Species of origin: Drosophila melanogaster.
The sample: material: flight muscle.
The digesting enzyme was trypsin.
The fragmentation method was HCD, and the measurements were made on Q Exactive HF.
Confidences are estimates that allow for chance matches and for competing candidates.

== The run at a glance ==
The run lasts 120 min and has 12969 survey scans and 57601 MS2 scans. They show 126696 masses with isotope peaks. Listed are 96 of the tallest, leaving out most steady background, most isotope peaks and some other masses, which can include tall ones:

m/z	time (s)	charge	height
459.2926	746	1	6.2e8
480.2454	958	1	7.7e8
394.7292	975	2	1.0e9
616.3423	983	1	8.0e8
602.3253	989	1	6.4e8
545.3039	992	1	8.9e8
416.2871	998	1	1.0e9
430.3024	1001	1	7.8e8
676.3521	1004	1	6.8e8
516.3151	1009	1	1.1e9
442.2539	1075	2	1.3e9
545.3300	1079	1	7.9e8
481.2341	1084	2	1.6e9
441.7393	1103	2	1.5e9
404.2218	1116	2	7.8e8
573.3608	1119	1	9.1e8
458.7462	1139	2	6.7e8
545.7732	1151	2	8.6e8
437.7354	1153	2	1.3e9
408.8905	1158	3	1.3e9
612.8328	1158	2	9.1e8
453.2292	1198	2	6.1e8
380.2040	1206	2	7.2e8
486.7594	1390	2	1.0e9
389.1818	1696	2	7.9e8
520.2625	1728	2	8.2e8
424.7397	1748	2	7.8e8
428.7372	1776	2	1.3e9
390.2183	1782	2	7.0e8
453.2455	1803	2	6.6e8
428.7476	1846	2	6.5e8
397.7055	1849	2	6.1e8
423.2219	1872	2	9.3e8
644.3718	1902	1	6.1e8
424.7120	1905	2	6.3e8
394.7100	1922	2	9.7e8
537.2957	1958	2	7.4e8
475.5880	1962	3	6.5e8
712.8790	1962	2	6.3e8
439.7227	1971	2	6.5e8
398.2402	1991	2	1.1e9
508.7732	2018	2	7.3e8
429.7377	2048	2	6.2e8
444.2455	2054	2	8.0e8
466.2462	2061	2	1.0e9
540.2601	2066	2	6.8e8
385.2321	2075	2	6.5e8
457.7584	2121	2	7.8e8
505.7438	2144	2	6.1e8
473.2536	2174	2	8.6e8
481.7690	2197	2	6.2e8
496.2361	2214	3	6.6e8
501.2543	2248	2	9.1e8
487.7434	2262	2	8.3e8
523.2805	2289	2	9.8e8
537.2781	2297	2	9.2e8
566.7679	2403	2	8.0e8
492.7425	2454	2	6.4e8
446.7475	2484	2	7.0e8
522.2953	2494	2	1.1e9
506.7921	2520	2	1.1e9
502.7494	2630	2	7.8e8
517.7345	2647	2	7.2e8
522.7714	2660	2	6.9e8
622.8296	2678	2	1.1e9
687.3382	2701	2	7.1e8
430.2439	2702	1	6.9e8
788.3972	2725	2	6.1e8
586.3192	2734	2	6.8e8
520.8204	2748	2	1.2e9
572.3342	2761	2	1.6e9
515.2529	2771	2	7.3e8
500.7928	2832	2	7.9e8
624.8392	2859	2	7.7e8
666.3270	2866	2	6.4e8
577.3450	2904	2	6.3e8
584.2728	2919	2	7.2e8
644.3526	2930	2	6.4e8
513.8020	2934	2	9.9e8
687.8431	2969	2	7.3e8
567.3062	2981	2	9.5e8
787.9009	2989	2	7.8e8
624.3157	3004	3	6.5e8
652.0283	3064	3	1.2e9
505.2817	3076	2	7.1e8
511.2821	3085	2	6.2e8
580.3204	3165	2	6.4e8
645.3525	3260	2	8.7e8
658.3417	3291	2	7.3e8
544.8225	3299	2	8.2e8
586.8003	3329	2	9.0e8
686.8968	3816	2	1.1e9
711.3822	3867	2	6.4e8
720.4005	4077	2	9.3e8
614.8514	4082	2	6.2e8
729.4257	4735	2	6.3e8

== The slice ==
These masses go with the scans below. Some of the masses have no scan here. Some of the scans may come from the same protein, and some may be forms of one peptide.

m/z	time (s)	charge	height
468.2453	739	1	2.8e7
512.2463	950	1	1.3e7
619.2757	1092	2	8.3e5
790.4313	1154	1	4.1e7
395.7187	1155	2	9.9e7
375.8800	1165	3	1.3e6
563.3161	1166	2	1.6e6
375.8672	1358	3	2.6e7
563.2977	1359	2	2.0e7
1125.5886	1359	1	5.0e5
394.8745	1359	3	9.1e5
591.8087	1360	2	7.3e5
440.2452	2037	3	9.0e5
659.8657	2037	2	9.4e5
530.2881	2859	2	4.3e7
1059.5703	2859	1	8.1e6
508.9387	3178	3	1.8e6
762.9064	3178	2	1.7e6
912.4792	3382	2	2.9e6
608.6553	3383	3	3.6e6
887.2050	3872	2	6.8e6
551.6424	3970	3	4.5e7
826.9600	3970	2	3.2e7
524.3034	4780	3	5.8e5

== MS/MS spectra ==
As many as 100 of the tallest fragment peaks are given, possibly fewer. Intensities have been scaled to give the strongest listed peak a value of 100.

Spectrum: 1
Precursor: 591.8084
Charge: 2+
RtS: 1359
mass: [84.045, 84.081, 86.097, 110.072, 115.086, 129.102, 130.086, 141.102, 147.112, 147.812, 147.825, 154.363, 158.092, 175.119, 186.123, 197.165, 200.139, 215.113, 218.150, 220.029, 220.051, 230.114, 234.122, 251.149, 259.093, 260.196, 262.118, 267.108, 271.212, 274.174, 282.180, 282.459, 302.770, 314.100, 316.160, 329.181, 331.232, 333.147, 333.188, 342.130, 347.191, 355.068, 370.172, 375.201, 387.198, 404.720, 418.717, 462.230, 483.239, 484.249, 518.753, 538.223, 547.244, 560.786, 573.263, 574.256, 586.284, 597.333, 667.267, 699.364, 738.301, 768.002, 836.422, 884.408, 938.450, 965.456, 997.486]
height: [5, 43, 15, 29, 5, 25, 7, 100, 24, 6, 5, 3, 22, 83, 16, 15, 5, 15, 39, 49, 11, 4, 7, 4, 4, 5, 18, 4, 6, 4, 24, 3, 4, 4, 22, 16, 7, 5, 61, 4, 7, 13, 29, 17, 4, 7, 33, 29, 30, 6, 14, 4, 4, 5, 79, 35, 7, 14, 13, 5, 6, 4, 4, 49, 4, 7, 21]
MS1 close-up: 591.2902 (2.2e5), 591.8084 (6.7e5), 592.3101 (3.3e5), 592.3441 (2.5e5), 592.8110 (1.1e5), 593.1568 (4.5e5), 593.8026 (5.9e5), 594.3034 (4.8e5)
Peak labels:
147.112: y1
218.150: y2
347.191: y3
484.249: y4
597.333: y5
884.408: y8
997.486: y9
586.284: b5
699.364: b6
836.422: b7
418.717: b7++
965.456: b8
483.239: b8++
518.753: b9++
129.102: y1-H2O
130.086: y1-NH3
200.139: y2-H2O
329.181: y3-H2O
282.180: b2-NH3
271.212: a2
84.045: imm. E-H2O
84.081: imm. K-NH3
86.097: imm. L/I
110.072: imm. H
Top candidate: K(cam)LGDDLHEAK
Posterior probability: 85%
Close rivals: (cam)-KLGDDLHEAK 5%
The site of the modification is ambiguous.
Source protein: Paramyosin, long form (Prm, P35415)

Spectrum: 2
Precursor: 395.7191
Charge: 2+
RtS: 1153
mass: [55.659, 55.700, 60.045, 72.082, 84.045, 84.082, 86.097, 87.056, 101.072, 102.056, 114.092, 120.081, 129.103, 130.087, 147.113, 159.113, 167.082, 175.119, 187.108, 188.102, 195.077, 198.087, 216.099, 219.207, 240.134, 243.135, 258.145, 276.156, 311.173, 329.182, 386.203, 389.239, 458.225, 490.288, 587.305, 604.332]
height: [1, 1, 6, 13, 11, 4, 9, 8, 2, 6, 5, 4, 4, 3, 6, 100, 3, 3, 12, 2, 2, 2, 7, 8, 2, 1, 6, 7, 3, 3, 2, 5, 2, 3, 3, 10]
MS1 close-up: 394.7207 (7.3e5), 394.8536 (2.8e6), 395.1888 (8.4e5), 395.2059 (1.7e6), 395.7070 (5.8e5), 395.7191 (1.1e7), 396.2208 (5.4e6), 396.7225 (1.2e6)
Peak labels:
147.113: y1
276.156: y2
389.239: y3
490.288: y4
604.332: y5
187.108: b2
129.103: y1-H2O
130.087: y1-NH3
258.145: y2-H2O
587.305: y5-NH3
60.045: a1
159.113: a2
188.102: internal-NT-CO
198.087: internal-NT-H2O
216.099: internal-NT
243.135: internal-LE
311.173: internal-NTL-H2O
329.182: internal-NTL
458.225: internal-NTLE
72.082: imm. V
84.045: imm. E-H2O
84.082: imm. K-NH3
86.097: imm. L/I
87.056: imm. N
102.056: imm. E
Top candidate: SVNTLEK
Posterior probability: 98%
Close rivals: none
Source protein: Paramyosin, long form (Prm, P35415)

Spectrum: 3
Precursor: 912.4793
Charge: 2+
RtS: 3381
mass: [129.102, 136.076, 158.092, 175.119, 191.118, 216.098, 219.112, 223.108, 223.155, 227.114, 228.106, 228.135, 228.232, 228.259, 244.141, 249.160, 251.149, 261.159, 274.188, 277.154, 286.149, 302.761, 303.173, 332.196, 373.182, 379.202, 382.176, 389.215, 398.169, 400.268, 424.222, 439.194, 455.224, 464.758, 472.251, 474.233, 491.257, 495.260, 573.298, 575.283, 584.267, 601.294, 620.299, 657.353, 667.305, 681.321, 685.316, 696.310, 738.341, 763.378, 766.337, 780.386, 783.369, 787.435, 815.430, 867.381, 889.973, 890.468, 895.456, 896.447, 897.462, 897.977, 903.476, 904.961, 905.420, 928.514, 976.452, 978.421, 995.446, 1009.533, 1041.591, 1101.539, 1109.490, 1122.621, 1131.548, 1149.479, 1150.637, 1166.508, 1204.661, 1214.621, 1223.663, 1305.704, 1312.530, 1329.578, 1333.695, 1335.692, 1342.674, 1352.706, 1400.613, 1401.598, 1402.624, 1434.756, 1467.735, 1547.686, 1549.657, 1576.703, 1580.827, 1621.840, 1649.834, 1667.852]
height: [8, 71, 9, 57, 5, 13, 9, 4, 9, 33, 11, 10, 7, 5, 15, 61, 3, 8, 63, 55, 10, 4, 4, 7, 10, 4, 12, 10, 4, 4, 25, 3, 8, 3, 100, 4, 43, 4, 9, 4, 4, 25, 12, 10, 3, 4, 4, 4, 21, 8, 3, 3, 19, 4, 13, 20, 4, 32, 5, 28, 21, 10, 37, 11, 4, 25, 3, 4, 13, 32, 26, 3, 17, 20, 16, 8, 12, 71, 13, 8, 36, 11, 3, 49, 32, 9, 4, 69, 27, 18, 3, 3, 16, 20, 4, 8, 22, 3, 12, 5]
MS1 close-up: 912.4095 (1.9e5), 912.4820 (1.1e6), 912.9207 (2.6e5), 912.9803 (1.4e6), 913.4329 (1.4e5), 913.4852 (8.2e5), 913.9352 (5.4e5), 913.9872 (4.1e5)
Peak labels:
175.119: y1
303.173: y2
491.257: y4
620.299: y5
783.369: y6
896.447: y7
1009.533: y8
1122.621: y9
1223.663: y10
1352.706: y11
1467.735: y12
1580.827: y13
244.141: b2
472.251: b4
601.294: b5
815.430: b7
928.514: b8
464.758: b8++
1041.591: b9
1204.661: b10
1333.695: b11
1434.756: b12
1649.834: b14
158.092: y1-NH3
286.149: y2-NH3
373.182: y3-NH3
474.233: y4-NH3
766.337: y6-NH3
1335.692: y11-NH3
227.114: b2-NH3
455.224: b4-NH3
584.267: b5-NH3
685.316: b6-NH3
573.298: a5
787.435: a7
1305.704: a11
1621.840: a14
903.476: p-H2O++
216.098: internal-SQ
249.160: internal-LY-CO
277.154: internal-LY
136.076: imm. Y
Top candidate: SRLDETIILYETSQR
Posterior probability: 99%
Close rivals: none
Source protein: Paramyosin, long form (Prm, P35415)

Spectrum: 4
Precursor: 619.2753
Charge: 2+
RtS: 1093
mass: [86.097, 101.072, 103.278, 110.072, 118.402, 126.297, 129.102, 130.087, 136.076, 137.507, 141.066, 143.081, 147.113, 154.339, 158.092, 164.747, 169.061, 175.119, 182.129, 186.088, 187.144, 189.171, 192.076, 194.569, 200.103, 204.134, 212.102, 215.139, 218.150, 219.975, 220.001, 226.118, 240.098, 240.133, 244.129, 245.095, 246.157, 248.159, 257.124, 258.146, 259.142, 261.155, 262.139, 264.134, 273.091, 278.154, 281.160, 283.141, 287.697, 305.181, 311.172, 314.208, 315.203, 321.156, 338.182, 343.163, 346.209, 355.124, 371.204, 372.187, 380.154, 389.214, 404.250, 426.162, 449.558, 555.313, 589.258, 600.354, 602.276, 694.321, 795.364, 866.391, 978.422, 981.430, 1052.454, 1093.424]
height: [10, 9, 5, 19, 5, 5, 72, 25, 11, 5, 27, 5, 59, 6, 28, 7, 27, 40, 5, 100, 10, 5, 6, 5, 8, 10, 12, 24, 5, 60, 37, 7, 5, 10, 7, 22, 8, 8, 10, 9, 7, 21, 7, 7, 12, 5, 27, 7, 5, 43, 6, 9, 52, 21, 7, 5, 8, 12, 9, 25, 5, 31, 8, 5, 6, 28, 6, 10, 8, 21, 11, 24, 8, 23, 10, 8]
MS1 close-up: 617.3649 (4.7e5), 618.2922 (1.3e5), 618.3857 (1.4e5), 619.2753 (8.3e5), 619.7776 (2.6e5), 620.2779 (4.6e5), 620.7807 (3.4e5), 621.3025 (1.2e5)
Peak labels:
147.113: y1
261.155: y2
389.214: y3
694.321: y5
795.364: y6
866.391: y7
981.430: y8
1052.454: y9
186.088: b2
257.124: b3
129.102: y1-H2O
130.087: y1-NH3
244.129: y2-NH3
371.204: y3-H2O
372.187: y3-NH3
169.061: b2-NH3
240.098: b3-NH3
355.124: b4-NH3
426.162: b5-NH3
158.092: a2
101.072: imm. Q
Top candidate: ANADATSW(diox)QNK
Posterior probability: 90%
Close rivals: none
Source protein: Paramyosin, long form (Prm, P35415)

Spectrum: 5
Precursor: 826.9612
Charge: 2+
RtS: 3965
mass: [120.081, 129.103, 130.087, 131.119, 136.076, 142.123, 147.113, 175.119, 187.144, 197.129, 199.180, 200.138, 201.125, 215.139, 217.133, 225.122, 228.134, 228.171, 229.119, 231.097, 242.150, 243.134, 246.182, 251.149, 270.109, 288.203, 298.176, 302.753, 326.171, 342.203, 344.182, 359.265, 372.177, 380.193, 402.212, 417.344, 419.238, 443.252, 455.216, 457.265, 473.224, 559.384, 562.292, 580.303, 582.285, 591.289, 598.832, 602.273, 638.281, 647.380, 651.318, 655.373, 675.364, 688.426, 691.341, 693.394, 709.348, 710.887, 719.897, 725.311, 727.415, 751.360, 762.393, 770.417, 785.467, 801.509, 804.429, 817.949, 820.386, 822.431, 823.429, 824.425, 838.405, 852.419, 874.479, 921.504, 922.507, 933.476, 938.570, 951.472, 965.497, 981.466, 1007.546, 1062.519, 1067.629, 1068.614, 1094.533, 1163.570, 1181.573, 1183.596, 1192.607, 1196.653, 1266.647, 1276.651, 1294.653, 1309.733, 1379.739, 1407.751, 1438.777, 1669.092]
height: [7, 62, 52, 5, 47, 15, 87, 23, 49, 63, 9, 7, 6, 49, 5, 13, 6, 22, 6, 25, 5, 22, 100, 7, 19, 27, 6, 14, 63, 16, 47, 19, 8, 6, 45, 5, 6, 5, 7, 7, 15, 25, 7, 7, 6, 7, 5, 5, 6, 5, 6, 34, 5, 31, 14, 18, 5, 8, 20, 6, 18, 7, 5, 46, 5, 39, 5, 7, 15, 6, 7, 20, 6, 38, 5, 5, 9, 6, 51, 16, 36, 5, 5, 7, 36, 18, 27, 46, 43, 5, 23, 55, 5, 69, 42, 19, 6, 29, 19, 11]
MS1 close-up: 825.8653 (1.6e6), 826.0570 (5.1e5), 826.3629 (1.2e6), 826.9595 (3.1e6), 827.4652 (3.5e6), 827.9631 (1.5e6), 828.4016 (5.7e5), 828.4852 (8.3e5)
Peak labels:
147.113: y1
246.182: y2
359.265: y3
559.384: y5
688.426: y6
801.509: y7
938.570: y8
1196.653: y10
598.832: y10++
1309.733: y11
655.373: y11++
1438.777: y12
719.897: y12++
770.417: y13++
215.139: b2
344.182: b3
457.265: b4
852.419: b7
965.497: b8
1094.533: b9
1181.573: b10
591.289: b10++
1294.653: b11
1407.751: b12
129.103: y1-H2O
130.087: y1-NH3
228.171: y2-H2O
710.887: y12-H2O++
197.129: b2-H2O
326.171: b3-H2O
1163.570: b10-H2O
582.285: b10-H2O++
1276.651: b11-H2O
187.144: a2
1379.739: a12
817.949: p-H2O++
201.125: internal-SL
225.122: internal-EL-H2O
231.097: internal-TE
243.134: internal-EL
251.149: internal-HI
372.177: internal-ELE
380.193: internal-EHI
443.252: internal-IESL
473.224: internal-TELE
Top candidate: ITELEEHIESLIVK
Posterior probability: 99%
Close rivals: none
Source protein: Paramyosin, long form (Prm, P35415)

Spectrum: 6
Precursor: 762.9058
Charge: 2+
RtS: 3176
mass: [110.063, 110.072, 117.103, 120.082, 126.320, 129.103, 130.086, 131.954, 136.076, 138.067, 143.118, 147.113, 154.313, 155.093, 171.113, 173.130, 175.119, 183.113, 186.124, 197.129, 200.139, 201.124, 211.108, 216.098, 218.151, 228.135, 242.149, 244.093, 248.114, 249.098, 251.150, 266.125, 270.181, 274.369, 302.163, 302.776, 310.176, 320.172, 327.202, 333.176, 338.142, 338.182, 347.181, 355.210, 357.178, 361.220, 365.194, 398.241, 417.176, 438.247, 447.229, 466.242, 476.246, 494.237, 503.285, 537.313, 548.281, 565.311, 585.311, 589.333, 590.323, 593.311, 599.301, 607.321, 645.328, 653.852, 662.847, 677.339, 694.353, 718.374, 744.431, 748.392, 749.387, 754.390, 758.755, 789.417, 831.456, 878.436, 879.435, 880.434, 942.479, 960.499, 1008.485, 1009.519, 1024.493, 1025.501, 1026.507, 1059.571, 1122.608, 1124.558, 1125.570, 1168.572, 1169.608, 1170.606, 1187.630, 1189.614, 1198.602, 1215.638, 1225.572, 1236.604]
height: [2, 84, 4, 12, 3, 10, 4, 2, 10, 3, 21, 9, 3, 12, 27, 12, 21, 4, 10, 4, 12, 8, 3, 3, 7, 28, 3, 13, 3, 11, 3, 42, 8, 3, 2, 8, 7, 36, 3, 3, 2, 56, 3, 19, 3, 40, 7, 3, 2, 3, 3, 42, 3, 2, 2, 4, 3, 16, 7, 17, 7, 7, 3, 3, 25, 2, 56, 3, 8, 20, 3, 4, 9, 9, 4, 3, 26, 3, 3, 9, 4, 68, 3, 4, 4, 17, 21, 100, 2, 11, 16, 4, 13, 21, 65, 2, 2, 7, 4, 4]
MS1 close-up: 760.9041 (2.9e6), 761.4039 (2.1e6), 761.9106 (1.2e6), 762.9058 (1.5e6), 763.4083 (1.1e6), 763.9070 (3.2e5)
Peak labels:
175.119: y1
361.220: y3
476.246: y4
589.333: y5
718.374: y6
831.456: y7
960.499: y8
1059.571: y9
1187.630: y10
662.847: y11++
201.124: b2
338.182: b3
466.242: b4
565.311: b5
694.353: b6
1169.608: y10-H2O
1170.606: y10-NH3
585.311: y10-H2O++
183.113: b2-H2O
320.172: b3-H2O
548.281: b5-NH3
173.130: a2
438.247: a4
537.313: a5
754.390: p-NH3++
200.139: internal-QV-CO
228.135: internal-QV
251.150: internal-LH
266.125: internal-HQ
357.178: internal-QVE
365.194: internal-HQV
494.237: internal-HQVE
110.072: imm. H
Top candidate: SLHQVEIELDSVR
Posterior probability: 99%
Close rivals: none
Source protein: Paramyosin, long form (Prm, P35415)

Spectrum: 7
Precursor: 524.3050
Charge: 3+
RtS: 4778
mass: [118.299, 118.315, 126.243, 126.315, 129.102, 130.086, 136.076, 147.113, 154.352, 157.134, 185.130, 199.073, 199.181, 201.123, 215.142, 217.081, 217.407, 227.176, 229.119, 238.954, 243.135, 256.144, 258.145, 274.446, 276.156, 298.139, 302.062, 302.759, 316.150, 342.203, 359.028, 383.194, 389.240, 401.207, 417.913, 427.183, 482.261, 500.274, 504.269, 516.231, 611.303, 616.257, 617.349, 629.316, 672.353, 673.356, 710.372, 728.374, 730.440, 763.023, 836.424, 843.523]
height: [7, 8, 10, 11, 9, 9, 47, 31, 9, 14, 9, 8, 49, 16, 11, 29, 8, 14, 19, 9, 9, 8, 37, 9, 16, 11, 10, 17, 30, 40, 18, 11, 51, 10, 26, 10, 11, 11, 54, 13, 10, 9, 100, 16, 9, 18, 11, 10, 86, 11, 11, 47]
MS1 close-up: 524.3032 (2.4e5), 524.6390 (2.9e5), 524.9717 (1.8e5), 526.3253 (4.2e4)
Peak labels:
147.113: y1
276.156: y2
389.240: y3
504.269: y4
617.349: y5
730.440: y6
843.523: y7
185.130: b2
401.207: b4
500.274: b5
629.316: b6
728.374: b7
129.102: y1-H2O
130.086: y1-NH3
258.145: y2-H2O
383.194: b4-H2O
482.261: b5-H2O
611.303: b6-H2O
710.372: b7-H2O
157.134: a2
199.073: internal-SE-H2O
199.181: internal-LI-CO
201.123: internal-EV-CO
215.142: internal-LE-CO
217.081: internal-SE
227.176: internal-LI
229.119: internal-EV
243.135: internal-LE
298.139: internal-SEV-H2O
316.150: internal-SEV
342.203: internal-EVL
Top candidate: LASEVEVLIIDLEK
Posterior probability: 99%
Close rivals: none
Source protein: Paramyosin, long form (Prm, P35415)

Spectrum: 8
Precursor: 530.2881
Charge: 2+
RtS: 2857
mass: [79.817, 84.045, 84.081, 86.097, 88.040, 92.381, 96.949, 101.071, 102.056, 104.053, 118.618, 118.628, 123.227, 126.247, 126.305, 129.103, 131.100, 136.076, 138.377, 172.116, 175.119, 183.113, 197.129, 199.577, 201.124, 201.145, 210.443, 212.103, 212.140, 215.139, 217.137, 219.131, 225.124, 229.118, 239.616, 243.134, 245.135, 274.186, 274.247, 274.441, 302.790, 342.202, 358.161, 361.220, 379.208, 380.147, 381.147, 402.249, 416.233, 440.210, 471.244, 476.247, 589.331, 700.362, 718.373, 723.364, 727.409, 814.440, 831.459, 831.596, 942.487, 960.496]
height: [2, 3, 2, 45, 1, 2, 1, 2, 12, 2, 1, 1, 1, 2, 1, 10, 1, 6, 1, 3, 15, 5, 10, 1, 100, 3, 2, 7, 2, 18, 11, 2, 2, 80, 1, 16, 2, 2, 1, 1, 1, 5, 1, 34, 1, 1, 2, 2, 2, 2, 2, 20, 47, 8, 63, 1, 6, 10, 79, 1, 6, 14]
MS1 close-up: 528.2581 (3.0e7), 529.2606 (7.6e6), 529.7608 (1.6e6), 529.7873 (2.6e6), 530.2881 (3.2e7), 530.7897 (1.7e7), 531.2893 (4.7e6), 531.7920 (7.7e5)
Against scan 6, this peptide measures about 465.24 Da lighter. Recurring here: that scan's y1, y3, y4, y5, y6, y7 and y8. Moved by the same mass: scan 6's b6 to 229.118 (b2 here).
Peak labels:
175.119: y1
274.186: y2
361.220: y3
476.247: y4
589.331: y5
718.373: y6
831.459: y7
416.233: y7++
960.496: y8
229.118: b2
342.202: b3
471.244: b4
700.362: y6-H2O
942.487: y8-H2O
201.124: a2
215.139: internal-EI-CO
225.124: internal-EI-H2O
243.134: internal-EI
358.161: internal-ELD
84.045: imm. E-H2O
86.097: imm. L/I
88.040: imm. D
102.056: imm. E
Top candidate: VEIELDSVR
Posterior probability: 99%
Close rivals: none
Source protein: Paramyosin, long form (Prm, P35415)

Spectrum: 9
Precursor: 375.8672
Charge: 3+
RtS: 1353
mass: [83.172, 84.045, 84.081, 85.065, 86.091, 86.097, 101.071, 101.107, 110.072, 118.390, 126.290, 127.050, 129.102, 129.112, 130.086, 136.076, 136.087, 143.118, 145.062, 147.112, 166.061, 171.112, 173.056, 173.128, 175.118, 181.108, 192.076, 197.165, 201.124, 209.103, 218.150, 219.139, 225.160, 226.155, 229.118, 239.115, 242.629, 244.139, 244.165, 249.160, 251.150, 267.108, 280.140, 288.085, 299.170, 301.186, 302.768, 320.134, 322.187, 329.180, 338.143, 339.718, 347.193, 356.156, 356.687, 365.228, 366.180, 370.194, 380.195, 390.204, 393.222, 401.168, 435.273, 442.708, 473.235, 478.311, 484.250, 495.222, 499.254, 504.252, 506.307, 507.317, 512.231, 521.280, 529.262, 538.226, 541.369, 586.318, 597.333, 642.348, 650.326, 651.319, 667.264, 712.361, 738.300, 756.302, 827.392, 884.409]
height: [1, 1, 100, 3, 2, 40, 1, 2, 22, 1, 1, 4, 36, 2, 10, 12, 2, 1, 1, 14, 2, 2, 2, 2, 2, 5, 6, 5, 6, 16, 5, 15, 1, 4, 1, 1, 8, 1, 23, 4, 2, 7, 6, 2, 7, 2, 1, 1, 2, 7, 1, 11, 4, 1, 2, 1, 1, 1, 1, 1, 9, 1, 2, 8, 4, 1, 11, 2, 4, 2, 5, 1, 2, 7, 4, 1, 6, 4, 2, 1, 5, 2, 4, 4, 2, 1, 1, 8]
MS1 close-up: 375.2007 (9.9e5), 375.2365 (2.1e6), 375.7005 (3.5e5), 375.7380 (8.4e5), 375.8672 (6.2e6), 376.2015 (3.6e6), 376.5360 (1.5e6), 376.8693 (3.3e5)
Relative to scan 1, the neutral mass is about 57.02 Da lighter. Shared peaks include that scan's y1, y2, y3, y4, y5 and y8. Moved by the same mass, divided by the ion's charge: that scan's b5 to 529.262, b6 to 642.348, b7++ to 390.204.
Peak labels:
147.112: y1
218.150: y2
347.193: y3
484.250: y4
242.629: y4++
597.333: y5
299.170: y5++
712.361: y6
356.687: y6++
827.392: y7
884.409: y8
442.708: y8++
499.254: y9++
529.262: b5
642.348: b6
390.204: b7++
129.102: y1-H2O
130.086: y1-NH3
201.124: y2-NH3
329.180: y3-H2O
225.160: b2-NH3
512.231: b5-NH3
101.107: a1
370.194: p-NH3+++
288.085: internal-GDD
320.134: internal-HEA-H2O
338.143: internal-HEA
380.195: internal-LHE
401.168: internal-LGDD
495.222: internal-DLHE
84.045: imm. E-H2O
84.081: imm. K-NH3
86.097: imm. L/I
110.072: imm. H
Top candidate: KLGDDLHEAK
Posterior probability: 99%
Close rivals: none
Source protein: Paramyosin, long form (Prm, P35415)

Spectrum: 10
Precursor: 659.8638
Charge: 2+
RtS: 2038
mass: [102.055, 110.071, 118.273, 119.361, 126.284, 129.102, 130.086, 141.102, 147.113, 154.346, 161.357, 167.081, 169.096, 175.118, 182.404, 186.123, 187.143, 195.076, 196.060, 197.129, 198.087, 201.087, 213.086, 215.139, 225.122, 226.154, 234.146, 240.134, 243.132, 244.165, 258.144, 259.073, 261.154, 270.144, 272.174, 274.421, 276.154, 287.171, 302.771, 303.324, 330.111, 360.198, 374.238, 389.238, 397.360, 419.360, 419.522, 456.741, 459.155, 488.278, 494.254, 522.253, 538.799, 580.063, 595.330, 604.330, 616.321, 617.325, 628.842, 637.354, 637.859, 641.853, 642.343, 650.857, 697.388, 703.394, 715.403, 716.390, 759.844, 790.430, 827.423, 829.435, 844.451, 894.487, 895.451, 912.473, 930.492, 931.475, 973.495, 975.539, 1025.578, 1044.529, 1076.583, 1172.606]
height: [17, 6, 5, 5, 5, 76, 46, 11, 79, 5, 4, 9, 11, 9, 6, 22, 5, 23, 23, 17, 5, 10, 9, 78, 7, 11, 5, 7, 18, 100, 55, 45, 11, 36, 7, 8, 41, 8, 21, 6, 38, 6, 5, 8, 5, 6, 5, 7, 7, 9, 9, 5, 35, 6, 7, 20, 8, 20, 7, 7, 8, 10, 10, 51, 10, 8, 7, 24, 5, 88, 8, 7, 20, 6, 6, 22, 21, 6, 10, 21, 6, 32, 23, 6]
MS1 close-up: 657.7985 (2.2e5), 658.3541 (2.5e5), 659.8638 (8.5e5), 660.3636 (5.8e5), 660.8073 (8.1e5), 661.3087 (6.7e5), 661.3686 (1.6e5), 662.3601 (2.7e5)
Compared with scan 2, this peptide measures about 528.29 Da heavier. Shared peaks include scan 2's y1, y2, y3 and y5. Shifted by that mass: scan 2's b2 to 715.403 (b6 here).
Peak labels:
147.113: y1
276.154: y2
389.238: y3
604.330: y5
703.394: y6
790.430: y7
975.539: y8
488.278: y8++
1076.583: y9
538.799: y9++
243.132: b2
616.321: b5
715.403: b6
829.435: b7
930.492: b8
1172.606: b10
129.102: y1-H2O
130.086: y1-NH3
258.144: y2-H2O
225.122: b2-H2O
697.388: b6-H2O
912.473: b8-H2O
456.741: b8-H2O++
1025.578: b9-H2O
102.055: a1
215.139: a2
650.857: p-H2O++
287.171: internal-TK(cam)
Top candidate: ELTK(cam)SVNTLEK
Posterior probability: 90%
Close rivals: none
Source protein: Paramyosin, long form (Prm, P35415)

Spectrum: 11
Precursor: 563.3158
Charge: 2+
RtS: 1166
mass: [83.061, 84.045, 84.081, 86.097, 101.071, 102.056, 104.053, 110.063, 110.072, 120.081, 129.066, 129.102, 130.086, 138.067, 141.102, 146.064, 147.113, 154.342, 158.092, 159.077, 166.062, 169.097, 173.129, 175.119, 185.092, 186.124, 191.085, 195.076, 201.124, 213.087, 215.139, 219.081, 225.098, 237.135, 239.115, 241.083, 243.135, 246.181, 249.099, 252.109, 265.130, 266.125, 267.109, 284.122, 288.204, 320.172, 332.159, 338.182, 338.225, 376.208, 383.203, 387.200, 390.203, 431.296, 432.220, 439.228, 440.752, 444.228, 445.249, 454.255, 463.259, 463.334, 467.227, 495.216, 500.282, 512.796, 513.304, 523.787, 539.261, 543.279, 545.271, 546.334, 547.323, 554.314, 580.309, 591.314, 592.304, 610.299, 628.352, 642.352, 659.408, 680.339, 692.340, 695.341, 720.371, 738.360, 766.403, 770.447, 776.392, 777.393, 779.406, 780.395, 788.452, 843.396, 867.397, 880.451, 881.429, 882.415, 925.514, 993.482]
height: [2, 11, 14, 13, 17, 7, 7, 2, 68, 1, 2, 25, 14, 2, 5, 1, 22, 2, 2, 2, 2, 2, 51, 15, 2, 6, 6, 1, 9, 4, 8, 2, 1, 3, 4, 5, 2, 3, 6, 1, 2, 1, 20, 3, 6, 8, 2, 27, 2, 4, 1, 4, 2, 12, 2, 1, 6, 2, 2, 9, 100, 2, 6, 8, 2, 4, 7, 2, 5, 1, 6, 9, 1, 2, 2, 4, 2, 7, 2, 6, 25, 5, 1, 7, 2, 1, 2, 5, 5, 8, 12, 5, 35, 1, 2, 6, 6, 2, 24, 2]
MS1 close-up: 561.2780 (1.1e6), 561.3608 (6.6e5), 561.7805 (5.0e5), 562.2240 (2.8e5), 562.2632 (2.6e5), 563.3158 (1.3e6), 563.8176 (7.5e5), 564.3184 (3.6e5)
Peak labels:
147.113: y1
246.181: y2
431.296: y3
659.408: y5
788.452: y6
925.514: y7
463.259: y7++
512.796: y8++
201.124: b2
338.182: b3
467.227: b4
580.309: b5
695.341: b6
880.451: b7
129.102: y1-H2O
130.086: y1-NH3
770.447: y6-H2O
454.255: y7-H2O++
320.172: b3-H2O
432.220: b7-NH3++
173.129: a2
439.228: a4
554.314: p-H2O++
215.139: internal-EL-CO
237.135: internal-VH
239.115: internal-HE-CO
243.135: internal-EL
249.099: internal-HE-H2O
267.109: internal-HE
495.216: internal-HELD
513.304: internal-LDK(cam)V
543.279: internal-ELDK(cam)
84.045: imm. E-H2O
84.081: imm. K-NH3
86.097: imm. L/I
102.056: imm. E
110.072: imm. H
Top candidate: TVHELDK(cam)VK
Posterior probability: 90%
Close rivals: none
Source protein: Paramyosin, long form (Prm, P35415)

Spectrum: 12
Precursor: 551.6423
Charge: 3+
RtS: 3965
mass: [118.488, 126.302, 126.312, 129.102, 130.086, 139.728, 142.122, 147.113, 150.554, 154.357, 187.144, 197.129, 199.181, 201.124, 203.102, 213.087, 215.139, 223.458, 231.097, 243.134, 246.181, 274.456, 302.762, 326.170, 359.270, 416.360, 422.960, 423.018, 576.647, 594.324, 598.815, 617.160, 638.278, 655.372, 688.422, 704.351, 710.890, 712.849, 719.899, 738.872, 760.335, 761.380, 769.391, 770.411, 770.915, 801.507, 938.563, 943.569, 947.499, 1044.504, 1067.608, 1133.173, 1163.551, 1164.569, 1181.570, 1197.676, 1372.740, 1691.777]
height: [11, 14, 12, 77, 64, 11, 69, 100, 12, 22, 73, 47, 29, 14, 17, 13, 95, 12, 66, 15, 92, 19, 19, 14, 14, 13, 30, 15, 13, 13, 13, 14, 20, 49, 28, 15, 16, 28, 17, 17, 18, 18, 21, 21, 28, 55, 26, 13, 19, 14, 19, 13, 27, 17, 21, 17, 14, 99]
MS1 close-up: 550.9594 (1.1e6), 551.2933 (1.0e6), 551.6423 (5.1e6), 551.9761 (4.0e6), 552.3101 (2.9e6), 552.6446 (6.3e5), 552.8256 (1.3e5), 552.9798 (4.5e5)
Same neutral mass as scan 5, at another charge and at about the same time. Recurring here: scan 5's y2, y3, y6, y7, y8, y11++, y12++ and y13++.
Peak labels:
147.113: y1
246.181: y2
359.270: y3
688.422: y6
801.507: y7
938.563: y8
1067.608: y9
655.372: y11++
719.899: y12++
770.411: y13++
215.139: b2
1181.570: b10
129.102: y1-H2O
130.086: y1-NH3
710.890: y12-H2O++
197.129: b2-H2O
326.170: b3-H2O
1163.551: b10-H2O
187.144: a2
201.124: internal-SL
203.102: internal-TE-CO
213.087: internal-TE-H2O
231.097: internal-TE
243.134: internal-EL
770.915: y13++ 13C
Top candidate: ITELEEHIESLIVK
Posterior probability: 99%
Close rivals: none
Source protein: Paramyosin, long form (Prm, P35415)

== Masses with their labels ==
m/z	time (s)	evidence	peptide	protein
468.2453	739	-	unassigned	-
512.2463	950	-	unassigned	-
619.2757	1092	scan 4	ANADATSW(diox)QNK	Prm
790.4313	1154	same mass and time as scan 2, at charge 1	SVNTLEK	Prm
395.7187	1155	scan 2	SVNTLEK	Prm
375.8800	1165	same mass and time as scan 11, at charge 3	TVHELDK(cam)VK	Prm
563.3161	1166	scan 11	TVHELDK(cam)VK	Prm
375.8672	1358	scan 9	KLGDDLHEAK	Prm
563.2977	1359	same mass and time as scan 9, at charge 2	KLGDDLHEAK	Prm
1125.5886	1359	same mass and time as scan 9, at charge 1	KLGDDLHEAK	Prm
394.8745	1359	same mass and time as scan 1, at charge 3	K(cam)LGDDLHEAK (site uncertain)	Prm
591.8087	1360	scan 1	K(cam)LGDDLHEAK (site uncertain)	Prm
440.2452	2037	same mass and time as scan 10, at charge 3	ELTK(cam)SVNTLEK	Prm
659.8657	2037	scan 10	ELTK(cam)SVNTLEK	Prm
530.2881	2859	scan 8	VEIELDSVR	Prm
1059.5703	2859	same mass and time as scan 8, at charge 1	VEIELDSVR	Prm
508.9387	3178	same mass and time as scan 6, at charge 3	SLHQVEIELDSVR	Prm
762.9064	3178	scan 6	SLHQVEIELDSVR	Prm
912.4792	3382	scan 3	SRLDETIILYETSQR	Prm
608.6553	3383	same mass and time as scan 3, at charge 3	SRLDETIILYETSQR	Prm
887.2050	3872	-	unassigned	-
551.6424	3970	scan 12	ITELEEHIESLIVK	Prm
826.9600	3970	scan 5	ITELEEHIESLIVK	Prm
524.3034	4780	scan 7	LASEVEVLIIDLEK	Prm

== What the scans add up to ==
- Scans 1, 2, 3, 4, 5, 6, 7, 8, 9, 10, 11 and 12: 10 peptides of Paramyosin, long form (Prm, P35415). These scans cover residues 261-273, 293-303, 326-339, 350-363, 370-380, 387-401, 413-421 and 433-442 of its 879 residues.